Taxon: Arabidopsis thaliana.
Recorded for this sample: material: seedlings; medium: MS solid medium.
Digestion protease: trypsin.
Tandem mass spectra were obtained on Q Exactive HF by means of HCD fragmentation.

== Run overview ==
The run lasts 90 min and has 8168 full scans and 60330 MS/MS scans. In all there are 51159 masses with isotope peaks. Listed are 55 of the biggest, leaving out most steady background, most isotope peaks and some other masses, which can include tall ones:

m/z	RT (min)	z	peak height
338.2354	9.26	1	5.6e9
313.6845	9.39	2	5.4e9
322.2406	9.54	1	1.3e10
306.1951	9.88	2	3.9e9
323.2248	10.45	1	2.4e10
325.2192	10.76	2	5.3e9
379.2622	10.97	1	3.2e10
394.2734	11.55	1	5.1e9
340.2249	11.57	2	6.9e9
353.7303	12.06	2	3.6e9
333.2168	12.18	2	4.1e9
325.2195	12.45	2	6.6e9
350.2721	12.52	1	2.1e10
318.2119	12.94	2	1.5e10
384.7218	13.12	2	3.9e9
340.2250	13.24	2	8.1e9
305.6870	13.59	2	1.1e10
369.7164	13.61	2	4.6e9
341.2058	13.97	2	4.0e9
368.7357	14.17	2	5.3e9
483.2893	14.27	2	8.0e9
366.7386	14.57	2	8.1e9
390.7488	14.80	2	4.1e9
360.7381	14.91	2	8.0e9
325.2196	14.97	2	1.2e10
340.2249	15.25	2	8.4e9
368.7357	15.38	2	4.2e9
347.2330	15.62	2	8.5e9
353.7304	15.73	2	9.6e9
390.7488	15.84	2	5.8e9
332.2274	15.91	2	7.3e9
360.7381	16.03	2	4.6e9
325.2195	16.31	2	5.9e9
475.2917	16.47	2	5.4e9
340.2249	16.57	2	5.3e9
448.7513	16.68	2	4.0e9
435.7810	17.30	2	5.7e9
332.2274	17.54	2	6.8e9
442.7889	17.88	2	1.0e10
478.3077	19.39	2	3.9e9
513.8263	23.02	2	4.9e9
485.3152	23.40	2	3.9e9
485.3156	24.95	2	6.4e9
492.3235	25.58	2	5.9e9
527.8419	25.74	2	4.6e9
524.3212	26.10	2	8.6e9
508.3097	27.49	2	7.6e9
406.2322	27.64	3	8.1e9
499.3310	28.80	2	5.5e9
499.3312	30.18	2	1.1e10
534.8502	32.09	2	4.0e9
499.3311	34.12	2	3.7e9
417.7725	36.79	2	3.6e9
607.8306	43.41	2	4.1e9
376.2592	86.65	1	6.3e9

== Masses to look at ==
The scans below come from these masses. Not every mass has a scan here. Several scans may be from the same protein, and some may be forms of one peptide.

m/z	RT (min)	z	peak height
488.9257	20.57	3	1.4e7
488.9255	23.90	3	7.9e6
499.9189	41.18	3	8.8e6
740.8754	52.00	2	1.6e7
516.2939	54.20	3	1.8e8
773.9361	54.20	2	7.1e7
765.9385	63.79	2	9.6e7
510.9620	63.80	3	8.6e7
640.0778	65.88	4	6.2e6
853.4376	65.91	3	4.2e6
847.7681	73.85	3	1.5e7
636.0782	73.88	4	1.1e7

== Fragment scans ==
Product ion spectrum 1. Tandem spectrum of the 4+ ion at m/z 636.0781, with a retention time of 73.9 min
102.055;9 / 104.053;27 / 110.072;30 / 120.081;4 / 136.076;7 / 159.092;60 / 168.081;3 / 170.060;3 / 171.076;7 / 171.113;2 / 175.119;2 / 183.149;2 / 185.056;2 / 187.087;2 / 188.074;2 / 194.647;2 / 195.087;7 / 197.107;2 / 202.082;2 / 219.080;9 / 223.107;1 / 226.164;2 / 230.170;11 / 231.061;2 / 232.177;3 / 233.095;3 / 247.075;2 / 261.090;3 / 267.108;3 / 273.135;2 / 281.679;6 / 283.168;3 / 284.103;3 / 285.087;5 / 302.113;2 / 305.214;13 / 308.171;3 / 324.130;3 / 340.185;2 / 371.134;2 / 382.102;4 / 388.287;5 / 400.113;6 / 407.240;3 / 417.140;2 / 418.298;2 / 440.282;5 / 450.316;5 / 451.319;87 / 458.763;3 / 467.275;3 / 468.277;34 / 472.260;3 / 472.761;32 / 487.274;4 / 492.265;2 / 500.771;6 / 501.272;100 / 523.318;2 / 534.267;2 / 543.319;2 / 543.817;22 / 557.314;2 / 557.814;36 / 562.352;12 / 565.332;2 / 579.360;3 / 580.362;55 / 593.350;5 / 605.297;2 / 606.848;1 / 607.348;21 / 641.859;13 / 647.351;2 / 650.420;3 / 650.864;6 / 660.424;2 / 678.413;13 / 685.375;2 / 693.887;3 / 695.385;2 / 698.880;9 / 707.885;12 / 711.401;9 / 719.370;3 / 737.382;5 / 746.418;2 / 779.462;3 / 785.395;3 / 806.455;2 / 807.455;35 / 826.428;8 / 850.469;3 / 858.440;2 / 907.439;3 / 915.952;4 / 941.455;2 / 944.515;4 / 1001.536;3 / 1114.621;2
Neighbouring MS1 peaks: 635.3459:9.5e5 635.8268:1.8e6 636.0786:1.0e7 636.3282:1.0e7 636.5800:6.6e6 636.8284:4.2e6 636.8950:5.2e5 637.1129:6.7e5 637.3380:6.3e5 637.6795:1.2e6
Peak identities: b6(2+) (501.272) | y1 (451.319) | imm(W) (159.092) | y2 (580.362) | b7(2+) (557.814) | b4 (807.455) | b1 (468.277) | b5(2+) (472.761) | imm(H) (110.072) | imm(M) (104.053) | b8(2+) (607.348) | b3 (678.413) | b9-H2O(2+) (641.859) | cleaved tag (305.214) | y2-H2O (562.352) | b10(2+) (707.885) | y3 (711.401) | b10-H2O(2+) (698.880) | internal DM-CO (219.080) | imm(E) (102.055) | y4 (826.428) | internal HG (195.087) | imm(Y) (136.076) | y2-H2O(2+) (281.679) | b9(2+) (650.864) | a1 (440.282) | b5 (944.515) | b13(2+) (915.952) | internal EHG (324.130) | a3 (650.420) | internal HGI (308.171) | internal ME (261.090) | b6 (1001.536) | internal ME-CO (233.095) | internal EH (267.108) | a4 (779.462) | b13-NH3(2+) (907.439) | internal HGIV (407.240) | b6-H2O(2+) (492.265) | internal WDD (417.140) | y5 (941.455) | y1(2+) (226.164) | internal DM (247.075) | b7 (1114.621) | internal WD (302.113) | internal SN (202.082) | internal PIEHGI (647.351) | b2 (565.332) | internal DD (231.061) | internal GI (171.113) | internal PIEHG (534.267) | b12(2+) (858.440) | internal PIE (340.185)
Sequence: [TMTpro]-YPIEHGIVSNWDDMEK[TMTpro], 99%
From: Actin-7 (ACT7, P53492) (or a close relative)

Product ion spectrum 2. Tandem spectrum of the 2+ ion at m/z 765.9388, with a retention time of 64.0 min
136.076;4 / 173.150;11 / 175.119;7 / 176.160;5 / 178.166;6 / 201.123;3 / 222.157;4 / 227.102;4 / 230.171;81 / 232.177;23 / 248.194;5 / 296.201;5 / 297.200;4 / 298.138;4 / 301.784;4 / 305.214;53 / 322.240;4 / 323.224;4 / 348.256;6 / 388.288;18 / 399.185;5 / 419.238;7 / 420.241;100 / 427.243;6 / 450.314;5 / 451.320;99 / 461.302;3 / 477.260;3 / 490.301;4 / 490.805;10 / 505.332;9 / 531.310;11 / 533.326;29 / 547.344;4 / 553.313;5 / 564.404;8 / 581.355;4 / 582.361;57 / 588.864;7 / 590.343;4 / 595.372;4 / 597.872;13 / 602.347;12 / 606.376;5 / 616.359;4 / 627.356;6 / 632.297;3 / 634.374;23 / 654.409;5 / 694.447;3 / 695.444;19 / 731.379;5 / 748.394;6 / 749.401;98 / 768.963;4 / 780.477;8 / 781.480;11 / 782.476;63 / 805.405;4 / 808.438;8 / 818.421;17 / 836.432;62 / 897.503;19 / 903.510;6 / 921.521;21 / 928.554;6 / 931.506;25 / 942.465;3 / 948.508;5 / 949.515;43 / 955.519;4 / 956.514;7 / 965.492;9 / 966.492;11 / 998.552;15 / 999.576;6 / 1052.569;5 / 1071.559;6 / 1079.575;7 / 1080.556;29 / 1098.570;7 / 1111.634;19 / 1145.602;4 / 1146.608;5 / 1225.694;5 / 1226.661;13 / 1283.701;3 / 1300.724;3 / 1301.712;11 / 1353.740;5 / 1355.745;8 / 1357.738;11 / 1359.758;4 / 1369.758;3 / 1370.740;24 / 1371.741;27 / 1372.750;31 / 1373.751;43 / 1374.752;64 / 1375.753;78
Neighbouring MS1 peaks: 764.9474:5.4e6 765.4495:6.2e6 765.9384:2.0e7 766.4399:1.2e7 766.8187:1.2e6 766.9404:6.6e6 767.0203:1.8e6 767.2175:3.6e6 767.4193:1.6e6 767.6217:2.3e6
Peak identities: b1 (420.241) | y1 (451.320) | b4 (749.401) | y4 (782.476) | b5 (836.432) | y2 (582.361) | cleaved tag (305.214) | b6 (949.515) | b2 (533.326) | b7 (1080.556) | b6-H2O (931.506) | b3 (634.374) | a6 (921.521) | y5 (897.503) | y3 (695.444) | y7 (1111.634) | b5-H2O (818.421) | y6 (998.552) | a2 (505.332) | a5 (808.438) | a3 (606.376) | b3-H2O (616.359) | internal SL (201.123)
Sequence: [TMTpro]-DLTDSLMK[TMTpro], 99%
From: Actin-7 (ACT7, P53492)

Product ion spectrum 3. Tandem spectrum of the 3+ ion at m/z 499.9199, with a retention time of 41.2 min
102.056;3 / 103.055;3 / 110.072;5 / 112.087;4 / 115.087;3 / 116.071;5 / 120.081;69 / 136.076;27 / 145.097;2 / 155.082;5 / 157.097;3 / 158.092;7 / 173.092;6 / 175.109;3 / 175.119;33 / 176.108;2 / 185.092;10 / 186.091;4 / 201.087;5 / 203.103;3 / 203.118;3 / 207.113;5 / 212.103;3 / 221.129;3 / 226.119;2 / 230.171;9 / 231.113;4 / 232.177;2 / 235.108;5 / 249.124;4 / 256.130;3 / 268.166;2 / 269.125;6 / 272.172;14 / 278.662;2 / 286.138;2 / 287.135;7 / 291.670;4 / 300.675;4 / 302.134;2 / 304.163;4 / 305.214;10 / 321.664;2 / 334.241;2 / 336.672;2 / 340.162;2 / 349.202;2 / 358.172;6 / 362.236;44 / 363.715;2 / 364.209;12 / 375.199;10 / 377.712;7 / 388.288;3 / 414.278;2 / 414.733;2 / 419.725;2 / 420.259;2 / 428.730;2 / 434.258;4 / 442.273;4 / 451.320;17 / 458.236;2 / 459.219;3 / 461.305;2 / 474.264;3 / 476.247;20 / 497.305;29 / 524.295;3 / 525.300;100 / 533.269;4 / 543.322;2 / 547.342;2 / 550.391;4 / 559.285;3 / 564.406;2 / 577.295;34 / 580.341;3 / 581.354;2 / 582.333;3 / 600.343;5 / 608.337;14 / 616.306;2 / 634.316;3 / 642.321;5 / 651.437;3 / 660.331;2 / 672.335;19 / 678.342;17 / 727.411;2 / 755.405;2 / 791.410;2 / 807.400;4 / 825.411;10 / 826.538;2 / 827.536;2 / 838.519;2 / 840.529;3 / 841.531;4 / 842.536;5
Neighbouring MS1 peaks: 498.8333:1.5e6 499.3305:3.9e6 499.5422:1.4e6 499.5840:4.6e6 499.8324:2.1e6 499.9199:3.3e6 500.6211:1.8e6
Peak identities: b2 (525.300) | imm(F) (120.081) | b1 (362.236) | y5 (577.295) | y1 (175.119) | a2 (497.305) | imm(Y) (136.076) | y4 (476.247) | b3 (672.335) | y6 (678.342) | b3-CH4SO (608.337) | y3 (375.199) | cleaved tag (305.214) | internal TT-H2O (185.092) | y7 (825.411) | y1-NH3 (158.092) | y2-NH3 (287.135) | internal TA (173.092) | y3-NH3 (358.172) | internal AE (201.087) | internal TA-H2O (155.082) | y2 (304.163) | y7-H2O (807.400) | internal FT (249.124) | imm(R-NH3) (112.087) | internal FT-H2O (231.113) | internal TT-CO (175.109) | imm(E) (102.056) | internal FT-CO (221.129) | internal TT (203.103) | y5-H2O (559.285) | y4-NH3 (459.219) | a1 (334.241) | y6-H2O (660.331) | internal TA-CO (145.097) | y4-H2O (458.236) | internal TAE (302.134) | b4-CH4SO (755.405)
Sequence: [TMTpro]-GYM[Oxidation]FTTTAER as its M+1 isotope, 99%
From: Actin-7 (ACT7, P53492) (or a close relative)

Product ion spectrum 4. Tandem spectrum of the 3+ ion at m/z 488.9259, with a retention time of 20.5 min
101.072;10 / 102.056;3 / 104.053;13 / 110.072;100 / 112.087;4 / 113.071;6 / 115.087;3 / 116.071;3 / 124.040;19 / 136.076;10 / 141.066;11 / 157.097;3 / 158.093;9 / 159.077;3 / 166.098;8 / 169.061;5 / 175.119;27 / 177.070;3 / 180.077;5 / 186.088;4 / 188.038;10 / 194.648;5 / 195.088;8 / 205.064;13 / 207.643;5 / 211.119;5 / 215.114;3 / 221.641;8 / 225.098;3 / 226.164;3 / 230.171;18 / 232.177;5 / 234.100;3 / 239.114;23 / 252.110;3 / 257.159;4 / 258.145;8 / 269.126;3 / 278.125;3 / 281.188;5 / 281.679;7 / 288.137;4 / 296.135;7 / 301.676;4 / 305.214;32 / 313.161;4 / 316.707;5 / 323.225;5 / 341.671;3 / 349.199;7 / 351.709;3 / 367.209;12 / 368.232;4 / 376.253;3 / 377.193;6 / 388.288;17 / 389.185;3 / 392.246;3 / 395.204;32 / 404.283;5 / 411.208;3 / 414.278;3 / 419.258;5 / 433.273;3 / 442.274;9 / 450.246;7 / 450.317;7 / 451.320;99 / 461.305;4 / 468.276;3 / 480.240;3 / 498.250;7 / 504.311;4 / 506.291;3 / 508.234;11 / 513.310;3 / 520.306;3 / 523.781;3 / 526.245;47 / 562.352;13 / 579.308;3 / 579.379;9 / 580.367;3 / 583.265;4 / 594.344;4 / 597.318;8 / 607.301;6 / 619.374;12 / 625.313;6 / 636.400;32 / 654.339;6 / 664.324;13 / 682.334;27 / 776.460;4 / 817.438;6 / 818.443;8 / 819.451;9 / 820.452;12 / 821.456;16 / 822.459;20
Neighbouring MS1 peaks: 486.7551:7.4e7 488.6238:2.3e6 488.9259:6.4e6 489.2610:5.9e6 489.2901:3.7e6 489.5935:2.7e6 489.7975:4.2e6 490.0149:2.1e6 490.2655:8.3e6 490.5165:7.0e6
Peak identities: imm(H) (110.072) | y1 (451.320) | b5 (526.245) | cleaved tag (305.214) | y3 (636.400) | b4 (395.204) | b7 (682.334) | b2 (239.114) | imm(M) (104.053) | y2-NH3 (562.352) | internal GM[Oxidation] (205.064) | b7-H2O (664.324) | y3-NH3 (619.374) | a4 (367.209) | internal TG-H2O (141.066) | b5-H2O (508.234) | imm(Q) (101.072) | y2 (579.379) | internal GQ-CO (158.093) | internal TGV (258.145) | a6 (597.318) | y2-NH3(2+) (281.679) | b3 (296.135) | a5 (498.250) | a7 (654.339) | b4-H2O (377.193) | b6 (625.313) | b6-H2O (607.301) | a2 (211.119) | internal GQ (186.088) | y5-CH4SO (776.460) | internal GVM (288.137) | b6(2+) (313.161) | internal TGVM (389.185) | b7(2+) (341.671) | internal GV (157.097) | internal GM[Oxidation]-CO (177.070) | internal TG (159.077) | y1(2+) (226.164) | b3-H2O (278.125)
Sequence: HTGVMVGM[Oxidation]GQK[TMTpro], 99%
From: Actin-7 (ACT7, P53492) (or a close relative)

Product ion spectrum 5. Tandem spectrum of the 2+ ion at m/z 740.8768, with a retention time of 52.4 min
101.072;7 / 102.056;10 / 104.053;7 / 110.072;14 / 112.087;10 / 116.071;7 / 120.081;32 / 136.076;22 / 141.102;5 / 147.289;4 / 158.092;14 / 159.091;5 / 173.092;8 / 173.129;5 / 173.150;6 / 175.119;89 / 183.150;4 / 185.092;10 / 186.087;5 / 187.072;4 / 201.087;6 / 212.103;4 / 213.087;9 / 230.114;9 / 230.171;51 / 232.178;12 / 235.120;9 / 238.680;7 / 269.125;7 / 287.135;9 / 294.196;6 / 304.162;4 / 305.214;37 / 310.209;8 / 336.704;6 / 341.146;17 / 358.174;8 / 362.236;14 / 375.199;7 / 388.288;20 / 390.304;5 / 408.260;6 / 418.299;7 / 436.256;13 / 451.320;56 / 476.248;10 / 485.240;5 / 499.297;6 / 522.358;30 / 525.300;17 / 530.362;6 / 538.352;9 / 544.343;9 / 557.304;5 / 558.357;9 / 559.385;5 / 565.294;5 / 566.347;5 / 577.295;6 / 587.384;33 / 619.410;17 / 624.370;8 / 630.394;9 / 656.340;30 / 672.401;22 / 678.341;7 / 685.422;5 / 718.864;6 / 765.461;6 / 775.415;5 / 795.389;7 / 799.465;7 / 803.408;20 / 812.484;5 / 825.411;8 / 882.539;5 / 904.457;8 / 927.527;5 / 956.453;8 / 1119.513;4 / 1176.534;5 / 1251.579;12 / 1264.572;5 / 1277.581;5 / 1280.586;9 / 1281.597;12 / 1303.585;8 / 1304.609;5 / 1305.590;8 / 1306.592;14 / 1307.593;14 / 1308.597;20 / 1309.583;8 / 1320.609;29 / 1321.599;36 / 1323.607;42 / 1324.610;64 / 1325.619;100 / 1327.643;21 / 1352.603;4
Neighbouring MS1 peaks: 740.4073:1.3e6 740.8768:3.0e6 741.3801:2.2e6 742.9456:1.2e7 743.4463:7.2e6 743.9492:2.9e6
Peak identities: y1 (175.119) | cleaved tag (305.214) | imm(F) (120.081) | b3 (656.340) | imm(Y) (136.076) | b4 (803.408) | b2 (525.300) | b1 (362.236) | y1-NH3 (158.092) | y4 (476.248) | imm(R-NH3) (112.087) | imm(E) (102.056) | y2-NH3 (287.135) | y3-NH3 (358.174) | y8 (956.453) | b5 (904.457) | y7 (825.411) | y6 (678.341) | imm(M) (104.053) | y3 (375.199) | y5 (577.295) | a4 (775.415) | y2 (304.162) | y9 (1119.513)
Sequence: [TMTpro]-GYMFTTTAER, 99%
From: Actin-7 (ACT7, P53492) (or a close relative)

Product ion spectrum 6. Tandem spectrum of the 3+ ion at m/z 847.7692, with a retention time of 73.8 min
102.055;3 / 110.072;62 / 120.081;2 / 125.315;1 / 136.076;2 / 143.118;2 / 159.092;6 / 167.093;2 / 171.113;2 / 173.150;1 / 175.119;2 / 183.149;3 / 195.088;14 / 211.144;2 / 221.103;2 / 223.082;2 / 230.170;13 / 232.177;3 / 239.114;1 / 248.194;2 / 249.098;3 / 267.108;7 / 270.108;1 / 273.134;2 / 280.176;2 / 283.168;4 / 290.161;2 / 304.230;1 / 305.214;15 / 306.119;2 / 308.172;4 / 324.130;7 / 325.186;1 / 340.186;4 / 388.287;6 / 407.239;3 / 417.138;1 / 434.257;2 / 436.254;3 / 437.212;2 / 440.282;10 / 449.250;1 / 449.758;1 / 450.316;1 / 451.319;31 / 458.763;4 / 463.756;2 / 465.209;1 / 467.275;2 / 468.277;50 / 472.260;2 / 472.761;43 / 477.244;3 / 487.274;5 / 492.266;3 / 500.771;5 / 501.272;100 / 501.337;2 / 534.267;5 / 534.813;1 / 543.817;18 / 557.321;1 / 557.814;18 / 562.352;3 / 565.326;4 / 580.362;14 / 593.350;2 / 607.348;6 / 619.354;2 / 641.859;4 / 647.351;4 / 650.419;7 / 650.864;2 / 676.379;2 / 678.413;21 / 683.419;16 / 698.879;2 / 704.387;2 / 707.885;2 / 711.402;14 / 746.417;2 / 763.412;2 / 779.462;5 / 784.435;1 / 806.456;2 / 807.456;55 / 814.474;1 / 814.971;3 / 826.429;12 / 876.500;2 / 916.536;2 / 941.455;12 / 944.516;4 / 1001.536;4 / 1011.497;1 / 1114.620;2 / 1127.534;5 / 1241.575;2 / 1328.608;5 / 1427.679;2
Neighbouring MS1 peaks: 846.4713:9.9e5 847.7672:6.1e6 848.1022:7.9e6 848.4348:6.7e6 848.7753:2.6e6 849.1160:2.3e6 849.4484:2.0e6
Same neutral mass as scan 1, at another charge and at about the same time. The peaks in common include that scan's b8(2+), b9(2+), b10(2+), y1, y2, y3, y4 and y5.
Peak identities: b6(2+) (501.272) | imm(H) (110.072) | b4 (807.456) | b1 (468.277) | b5(2+) (472.761) | y1 (451.319) | b3 (678.413) | b7(2+) (557.814) | cleaved tag (305.214) | y3 (711.402) | y2 (580.362) | internal HG (195.088) | y4 (826.429) | y5 (941.455) | a1 (440.282) | internal EHG (324.130) | internal EH (267.108) | a3 (650.419) | b8(2+) (607.348) | imm(W) (159.092) | a4 (779.462) | y6 (1127.534) | y8 (1328.608) | internal PIEHG (534.267) | internal HGI (308.172) | b9-H2O(2+) (641.859) | internal PIE (340.186) | internal PIEHGI (647.351) | b5 (944.516) | b2 (565.326) | b6 (1001.536) | imm(E) (102.055) | b6-H2O(2+) (492.266) | internal PIEH (477.244) | y2-H2O (562.352) | internal HGIV (407.239) | internal EH-H2O (249.098) | internal PI-CO (183.149) | y9 (1427.679) | y7 (1241.575) | internal GI (171.113) | internal HG-CO (167.093) | imm(Y) (136.076) | b7 (1114.620) | b5-H2O(2+) (463.756) | b10(2+) (707.885) | internal GI-CO (143.118) | internal IEHG (437.212) | internal PI (211.144) | b10-H2O(2+) (698.879) | b9(2+) (650.864) | internal EHG-H2O (306.119) | internal EH-CO (239.114) | internal WDD (417.138)
Sequence: [TMTpro]-YPIEHGIVSNWDDMEK[TMTpro], 99%
From: Actin-7 (ACT7, P53492) (or a close relative)

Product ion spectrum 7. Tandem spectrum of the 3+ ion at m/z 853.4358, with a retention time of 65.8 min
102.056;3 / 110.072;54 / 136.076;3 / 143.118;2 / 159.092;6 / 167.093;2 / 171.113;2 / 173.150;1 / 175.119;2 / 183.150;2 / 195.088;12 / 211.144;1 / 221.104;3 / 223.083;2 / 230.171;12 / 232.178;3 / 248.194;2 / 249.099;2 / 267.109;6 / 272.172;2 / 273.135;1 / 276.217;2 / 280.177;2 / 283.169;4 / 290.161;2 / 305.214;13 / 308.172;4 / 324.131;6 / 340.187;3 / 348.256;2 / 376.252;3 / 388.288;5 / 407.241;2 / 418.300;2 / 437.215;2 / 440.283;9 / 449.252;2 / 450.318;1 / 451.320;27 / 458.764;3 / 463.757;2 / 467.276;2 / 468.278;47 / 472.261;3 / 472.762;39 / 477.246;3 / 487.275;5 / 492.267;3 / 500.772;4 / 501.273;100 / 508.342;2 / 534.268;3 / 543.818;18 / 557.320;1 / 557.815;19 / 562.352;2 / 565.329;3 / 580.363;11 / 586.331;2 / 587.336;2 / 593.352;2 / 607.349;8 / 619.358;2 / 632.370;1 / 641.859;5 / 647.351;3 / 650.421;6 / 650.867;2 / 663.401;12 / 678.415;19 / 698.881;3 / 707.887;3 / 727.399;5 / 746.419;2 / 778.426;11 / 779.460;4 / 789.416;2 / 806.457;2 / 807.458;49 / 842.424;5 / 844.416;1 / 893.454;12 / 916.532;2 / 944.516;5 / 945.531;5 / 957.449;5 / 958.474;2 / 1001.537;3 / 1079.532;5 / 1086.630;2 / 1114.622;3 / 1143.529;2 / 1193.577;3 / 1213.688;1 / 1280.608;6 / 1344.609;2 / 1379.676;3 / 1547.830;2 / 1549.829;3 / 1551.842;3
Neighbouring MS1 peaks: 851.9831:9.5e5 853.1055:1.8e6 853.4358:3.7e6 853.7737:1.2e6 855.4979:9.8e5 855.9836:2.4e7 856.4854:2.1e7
Peak identities: b6(2+) (501.273) | imm(H) (110.072) | b4 (807.458) | b1 (468.278) | b5(2+) (472.762) | y1 (451.320) | b7(2+) (557.815) | b3 (678.415) | cleaved tag (305.214) | internal HG (195.088) | y3-CH4SO (663.401) | y5-CH4SO (893.454) | y2 (580.363) | y4-CH4SO (778.426) | a1 (440.283) | b8(2+) (607.349) | y8-CH4SO (1280.608) | internal EHG (324.131) | imm(W) (159.092) | internal EH (267.109) | a3 (650.421) | y5 (957.449) | y6-CH4SO (1079.532) | y3 (727.399) | b9-H2O(2+) (641.859) | b5 (944.516) | y4 (842.424) | a4 (779.460) | internal HGI (308.172) | b6 (1001.537) | b2 (565.329) | b6-H2O(2+) (492.267) | internal PIEHG (534.268) | imm(Y) (136.076) | internal PIEHGI (647.351) | b7 (1114.622) | y9-CH4SO (1379.676) | imm(E) (102.056) | internal PIE (340.187) | b10(2+) (707.887) | internal PIEH (477.246) | y7-CH4SO (1193.577) | b10-H2O(2+) (698.881) | internal HG-CO (167.093) | internal EH-H2O (249.099) | b5-H2O(2+) (463.757) | y2-H2O (562.352) | y8 (1344.609) | internal GI (171.113) | internal HGIV (407.241) | internal GI-CO (143.118) | y6 (1143.529) | internal PI-CO (183.150) | b9(2+) (650.867) | a7 (1086.630) | internal IEHG (437.215) | internal PI (211.144) | b8 (1213.688)
Sequence: [TMTpro]-YPIEHGIVSNWDDM[Oxidation]EK[TMTpro] as its M+1 isotope, 99%
From: Actin-7 (ACT7, P53492) (or a close relative)

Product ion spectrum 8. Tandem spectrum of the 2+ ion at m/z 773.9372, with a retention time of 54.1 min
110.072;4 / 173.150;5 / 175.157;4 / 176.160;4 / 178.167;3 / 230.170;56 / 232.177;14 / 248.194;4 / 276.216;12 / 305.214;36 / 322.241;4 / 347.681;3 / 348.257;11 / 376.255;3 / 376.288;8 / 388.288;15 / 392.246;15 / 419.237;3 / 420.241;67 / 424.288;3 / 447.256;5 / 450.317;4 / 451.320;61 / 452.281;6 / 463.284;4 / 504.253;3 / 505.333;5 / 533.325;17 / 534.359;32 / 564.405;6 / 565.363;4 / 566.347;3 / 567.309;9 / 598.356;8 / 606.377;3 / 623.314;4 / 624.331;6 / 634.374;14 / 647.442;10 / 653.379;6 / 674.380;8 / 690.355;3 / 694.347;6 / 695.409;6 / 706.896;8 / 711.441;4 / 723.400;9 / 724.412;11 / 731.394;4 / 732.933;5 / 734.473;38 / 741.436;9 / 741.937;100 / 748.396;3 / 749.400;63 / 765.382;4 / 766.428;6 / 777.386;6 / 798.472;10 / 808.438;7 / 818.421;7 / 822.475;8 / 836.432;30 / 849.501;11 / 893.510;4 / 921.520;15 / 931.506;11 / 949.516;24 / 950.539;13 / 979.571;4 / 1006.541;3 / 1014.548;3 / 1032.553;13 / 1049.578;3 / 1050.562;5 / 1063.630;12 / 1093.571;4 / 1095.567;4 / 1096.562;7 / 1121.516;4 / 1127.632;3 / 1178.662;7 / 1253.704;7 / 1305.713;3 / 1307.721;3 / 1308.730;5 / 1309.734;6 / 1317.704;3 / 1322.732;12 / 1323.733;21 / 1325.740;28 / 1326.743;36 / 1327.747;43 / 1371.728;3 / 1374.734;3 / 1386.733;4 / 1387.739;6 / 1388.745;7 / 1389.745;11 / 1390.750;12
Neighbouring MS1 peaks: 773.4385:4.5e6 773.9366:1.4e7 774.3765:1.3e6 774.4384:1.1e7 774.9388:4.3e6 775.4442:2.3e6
Relative to scan 2, the neutral mass is about 16.00 Da heavier. Recurring here: that scan's b1, b2, b3, b4, b5, b6 and y1. Moved by the same mass: that scan's b7 to 1096.562, y2 to 598.356, y3 to 711.441, y4 to 798.472, y6 to 1014.548.
Peak identities: p-CH4SO(2+) (741.937) | b1 (420.241) | b4 (749.400) | y1 (451.320) | y4-CH4SO (734.473) | cleaved tag (305.214) | y2-CH4SO (534.359) | b5 (836.432) | b6 (949.516) | b2 (533.325) | a1 (392.246) | a6 (921.520) | b3 (634.374) | b7-CH4SO (1032.553) | y7-CH4SO (1063.630) | y5-CH4SO (849.501) | b6-H2O (931.506) | y3-CH4SO (647.442) | y4 (798.472) | y2 (598.356) | a5 (808.438) | b7 (1096.562) | b5-H2O (818.421) | a2 (505.333) | b4-H2O (731.394) | y3 (711.441) | y6 (1014.548) | a3 (606.377) | y7 (1127.632)
Sequence: [TMTpro]-DLTDSLM[Oxidation]K[TMTpro], 99%
From: Actin-7 (ACT7, P53492)

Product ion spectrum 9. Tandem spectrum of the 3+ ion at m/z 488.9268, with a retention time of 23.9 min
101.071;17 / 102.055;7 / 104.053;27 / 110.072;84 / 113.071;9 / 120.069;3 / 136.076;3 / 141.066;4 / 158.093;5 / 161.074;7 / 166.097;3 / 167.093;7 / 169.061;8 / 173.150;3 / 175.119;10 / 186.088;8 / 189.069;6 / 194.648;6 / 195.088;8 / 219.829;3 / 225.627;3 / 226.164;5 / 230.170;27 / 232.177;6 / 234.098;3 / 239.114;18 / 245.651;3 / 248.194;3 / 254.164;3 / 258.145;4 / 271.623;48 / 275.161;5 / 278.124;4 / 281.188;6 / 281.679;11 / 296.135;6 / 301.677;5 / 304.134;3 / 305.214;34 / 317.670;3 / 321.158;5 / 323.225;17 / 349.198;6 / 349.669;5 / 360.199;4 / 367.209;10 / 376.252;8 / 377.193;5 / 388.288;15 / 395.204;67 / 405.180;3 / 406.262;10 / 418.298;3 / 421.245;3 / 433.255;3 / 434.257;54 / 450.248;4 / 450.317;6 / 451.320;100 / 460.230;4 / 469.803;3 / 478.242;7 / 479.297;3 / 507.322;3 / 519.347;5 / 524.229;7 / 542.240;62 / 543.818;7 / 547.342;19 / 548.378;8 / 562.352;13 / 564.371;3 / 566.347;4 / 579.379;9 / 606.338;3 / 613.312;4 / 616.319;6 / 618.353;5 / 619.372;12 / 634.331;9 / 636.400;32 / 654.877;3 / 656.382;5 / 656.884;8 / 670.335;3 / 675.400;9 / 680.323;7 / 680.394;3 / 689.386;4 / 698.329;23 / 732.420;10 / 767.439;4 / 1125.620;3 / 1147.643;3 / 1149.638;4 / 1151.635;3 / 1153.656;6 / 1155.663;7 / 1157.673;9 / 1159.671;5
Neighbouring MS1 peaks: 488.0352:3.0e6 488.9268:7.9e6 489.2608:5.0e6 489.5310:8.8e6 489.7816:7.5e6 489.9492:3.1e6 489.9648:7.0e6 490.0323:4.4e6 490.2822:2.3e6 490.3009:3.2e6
The same precursor as scan 4, but 3 min later. A modification may sit on another residue here, which would move the fragments between the two sites. Shared peaks include scan 4's b2, b3, b4, y1, y1(2+), y2 and y3.
Peak identities: y1 (451.320) | imm(H) (110.072) | b4 (395.204) | b5 (542.240) | b5(2+) (271.623) | cleaved tag (305.214) | y3 (636.400) | imm(M) (104.053) | b7 (698.329) | b2 (239.114) | imm(Q) (101.071) | y2-NH3 (562.352) | y3-NH3 (619.372) | y2-NH3(2+) (281.679) | a4 (367.209) | y2 (579.379) | b7-CH4SO (634.331) | internal GQ (186.088) | internal GM-CO (161.074) | b7-H2O (680.323) | b5-H2O (524.229) | b5-CH4SO (478.242) | b3 (296.135) | internal GM (189.069) | b7(2+) (349.669) | b4-H2O (377.193) | b6(2+) (321.158) | internal GQ-CO (158.093) | y1(2+) (226.164) | b3-H2O (278.124) | y4 (767.439) | internal TGV (258.145) | internal TGVM[Oxidation] (405.180) | a7 (670.335) | internal GVM[Oxidation] (304.134)
Sequence: HTGVM[Oxidation]VGMGQK[TMTpro], 99%
From: Actin-7 (ACT7, P53492) (or a close relative)

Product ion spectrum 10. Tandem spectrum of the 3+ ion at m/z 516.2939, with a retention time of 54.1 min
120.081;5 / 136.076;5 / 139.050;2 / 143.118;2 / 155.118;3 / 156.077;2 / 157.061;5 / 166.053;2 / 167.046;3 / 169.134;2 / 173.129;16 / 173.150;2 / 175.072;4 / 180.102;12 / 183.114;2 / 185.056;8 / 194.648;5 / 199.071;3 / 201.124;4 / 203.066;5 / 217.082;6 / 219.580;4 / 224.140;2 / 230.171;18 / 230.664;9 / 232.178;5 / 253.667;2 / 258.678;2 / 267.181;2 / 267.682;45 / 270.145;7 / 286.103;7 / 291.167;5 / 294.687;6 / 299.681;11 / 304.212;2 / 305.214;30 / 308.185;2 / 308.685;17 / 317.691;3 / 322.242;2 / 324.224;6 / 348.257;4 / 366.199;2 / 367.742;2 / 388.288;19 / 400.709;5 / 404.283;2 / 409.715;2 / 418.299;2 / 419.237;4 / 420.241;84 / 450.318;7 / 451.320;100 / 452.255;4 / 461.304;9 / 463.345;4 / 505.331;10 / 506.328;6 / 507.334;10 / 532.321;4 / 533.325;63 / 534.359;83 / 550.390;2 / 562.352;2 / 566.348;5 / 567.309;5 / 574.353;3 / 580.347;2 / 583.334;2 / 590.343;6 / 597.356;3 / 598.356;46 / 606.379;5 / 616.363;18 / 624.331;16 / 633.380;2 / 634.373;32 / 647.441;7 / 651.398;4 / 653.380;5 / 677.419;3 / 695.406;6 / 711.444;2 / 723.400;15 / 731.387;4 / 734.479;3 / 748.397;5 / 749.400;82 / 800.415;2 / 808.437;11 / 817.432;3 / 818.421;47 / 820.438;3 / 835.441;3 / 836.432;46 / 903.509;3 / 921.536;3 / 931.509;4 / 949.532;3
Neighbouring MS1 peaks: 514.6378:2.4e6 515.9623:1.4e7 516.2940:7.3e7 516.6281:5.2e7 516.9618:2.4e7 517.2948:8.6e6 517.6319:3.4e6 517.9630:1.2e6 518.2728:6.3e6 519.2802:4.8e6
The same neutral mass as scan 8, at another charge and at about the same time. The peaks in common include scan 8's b1, b2, b3, b4, b5, y1, y2 and y3.
Peak identities: y1 (451.320) | b1 (420.241) | y2-CH4SO (534.359) | b4 (749.400) | b2 (533.325) | b5-H2O (818.421) | y2 (598.356) | b5 (836.432) | y2-CH4SO(2+) (267.682) | b3 (634.373) | cleaved tag (305.214) | b3-H2O (616.363) | internal SL-CO (173.129) | a5 (808.437) | y2(2+) (299.681) | a2 (505.331) | internal DS-H2O (185.056) | y3-CH4SO (647.441) | internal TD (217.082) | y2-NH3(2+) (291.167) | a3 (606.379) | internal DS (203.066) | b4-H2O (731.387) | internal DS-CO (175.072) | b6-H2O (931.509) | internal SL (201.124) | internal TD-H2O (199.071) | y2-H2O (580.347) | y3 (711.444) | internal SL-H2O (183.114)
Sequence: [TMTpro]-DLTDSLM[Oxidation]K[TMTpro], 99%
From: Actin-7 (ACT7, P53492)

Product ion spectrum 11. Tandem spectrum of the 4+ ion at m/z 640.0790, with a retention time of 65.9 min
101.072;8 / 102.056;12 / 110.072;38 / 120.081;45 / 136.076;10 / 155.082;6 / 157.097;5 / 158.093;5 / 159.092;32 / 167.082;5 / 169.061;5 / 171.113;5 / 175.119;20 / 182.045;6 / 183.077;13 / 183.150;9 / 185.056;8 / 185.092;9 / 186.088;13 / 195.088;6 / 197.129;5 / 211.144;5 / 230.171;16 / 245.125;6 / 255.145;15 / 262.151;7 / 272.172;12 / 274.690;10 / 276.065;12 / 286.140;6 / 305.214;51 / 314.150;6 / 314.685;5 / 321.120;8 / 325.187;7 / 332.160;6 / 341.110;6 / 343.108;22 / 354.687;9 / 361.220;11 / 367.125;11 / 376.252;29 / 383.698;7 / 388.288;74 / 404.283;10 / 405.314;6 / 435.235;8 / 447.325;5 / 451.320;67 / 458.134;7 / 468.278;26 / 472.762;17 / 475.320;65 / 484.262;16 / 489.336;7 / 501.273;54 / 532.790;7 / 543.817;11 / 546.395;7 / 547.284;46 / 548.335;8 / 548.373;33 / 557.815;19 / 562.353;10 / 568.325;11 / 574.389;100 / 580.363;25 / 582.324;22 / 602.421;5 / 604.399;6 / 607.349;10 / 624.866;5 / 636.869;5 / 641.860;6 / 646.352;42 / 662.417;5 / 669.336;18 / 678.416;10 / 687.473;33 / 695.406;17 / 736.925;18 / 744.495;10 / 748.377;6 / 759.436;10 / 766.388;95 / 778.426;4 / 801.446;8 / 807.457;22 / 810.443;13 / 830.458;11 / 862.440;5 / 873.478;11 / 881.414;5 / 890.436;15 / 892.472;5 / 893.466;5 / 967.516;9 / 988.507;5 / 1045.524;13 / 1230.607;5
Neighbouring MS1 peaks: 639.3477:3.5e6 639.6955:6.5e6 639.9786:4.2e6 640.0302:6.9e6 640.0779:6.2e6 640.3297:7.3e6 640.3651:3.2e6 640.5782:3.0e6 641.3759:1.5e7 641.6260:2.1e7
Compared with scan 6, this peptide measures about 16.00 Da heavier. Recurring here: scan 6's b3, b4, b5(2+), b6(2+), b7(2+), b8(2+), y1 and y2.
Peak identities: y1 (451.320) | b6(2+) (501.273) | cleaved tag (305.214) | imm(H) (110.072) | imm(W) (159.092) | b1 (468.278) | y2 (580.363) | b4 (807.457) | b7(2+) (557.815) | b5(2+) (472.762) | imm(E) (102.056) | imm(Y) (136.076) | b3 (678.416) | y2-H2O (562.353) | b8(2+) (607.349) | b9-H2O(2+) (641.860) | y4-CH4SO (778.426)
Sequence: [TMTpro]-YPIEHGIVSNWDDM[Oxidation]EK[TMTpro], 99%
From: Actin-7 (ACT7, P53492) (or a close relative)
Apparently also in the isolation window: [TMTpro]-AVVIGQGDNLVGEVSR, charge 3, m/z 639.70; its peaks: y1 (175.119) | y2 (262.151) | y3 (361.220) | b2 (475.320) | y5 (547.284) | b3 (574.389) | y6 (646.352) | b4 (687.473) | b5 (744.495) | y7 (759.436) | y8 (873.478) | y9 (988.507) | y10 (1045.524) | y12 (1230.607)

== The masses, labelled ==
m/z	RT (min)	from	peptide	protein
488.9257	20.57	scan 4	HTGVMVGM[Oxidation]GQK[TMTpro]	ACT7 (or a close relative)
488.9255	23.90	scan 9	HTGVM[Oxidation]VGMGQK[TMTpro]	ACT7 (or a close relative)
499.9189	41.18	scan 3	[TMTpro]-GYM[Oxidation]FTTTAER as its M+1 isotope	ACT7 (or a close relative)
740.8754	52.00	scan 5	[TMTpro]-GYMFTTTAER	ACT7 (or a close relative)
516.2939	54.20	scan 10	[TMTpro]-DLTDSLM[Oxidation]K[TMTpro]	ACT7
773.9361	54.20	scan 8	[TMTpro]-DLTDSLM[Oxidation]K[TMTpro]	ACT7
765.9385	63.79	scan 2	[TMTpro]-DLTDSLMK[TMTpro]	ACT7
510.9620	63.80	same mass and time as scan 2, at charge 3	[TMTpro]-DLTDSLMK[TMTpro]	ACT7
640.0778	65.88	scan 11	[TMTpro]-YPIEHGIVSNWDDM[Oxidation]EK[TMTpro]	ACT7 (or a close relative)
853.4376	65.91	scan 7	[TMTpro]-YPIEHGIVSNWDDM[Oxidation]EK[TMTpro] as its M+1 isotope	ACT7 (or a close relative)
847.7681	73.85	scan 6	[TMTpro]-YPIEHGIVSNWDDMEK[TMTpro]	ACT7 (or a close relative)
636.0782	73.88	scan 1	[TMTpro]-YPIEHGIVSNWDDMEK[TMTpro]	ACT7 (or a close relative)

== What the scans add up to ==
- Scans 1, 2, 3, 4, 5, 6, 7, 8, 9, 10 and 11: 4 peptides of Actin-7 (ACT7, P53492). These scans cover residues 42-52, 71-86, 186-193 and 199-208 of its 377 residues. 3 of the peptides could also come from a close relative.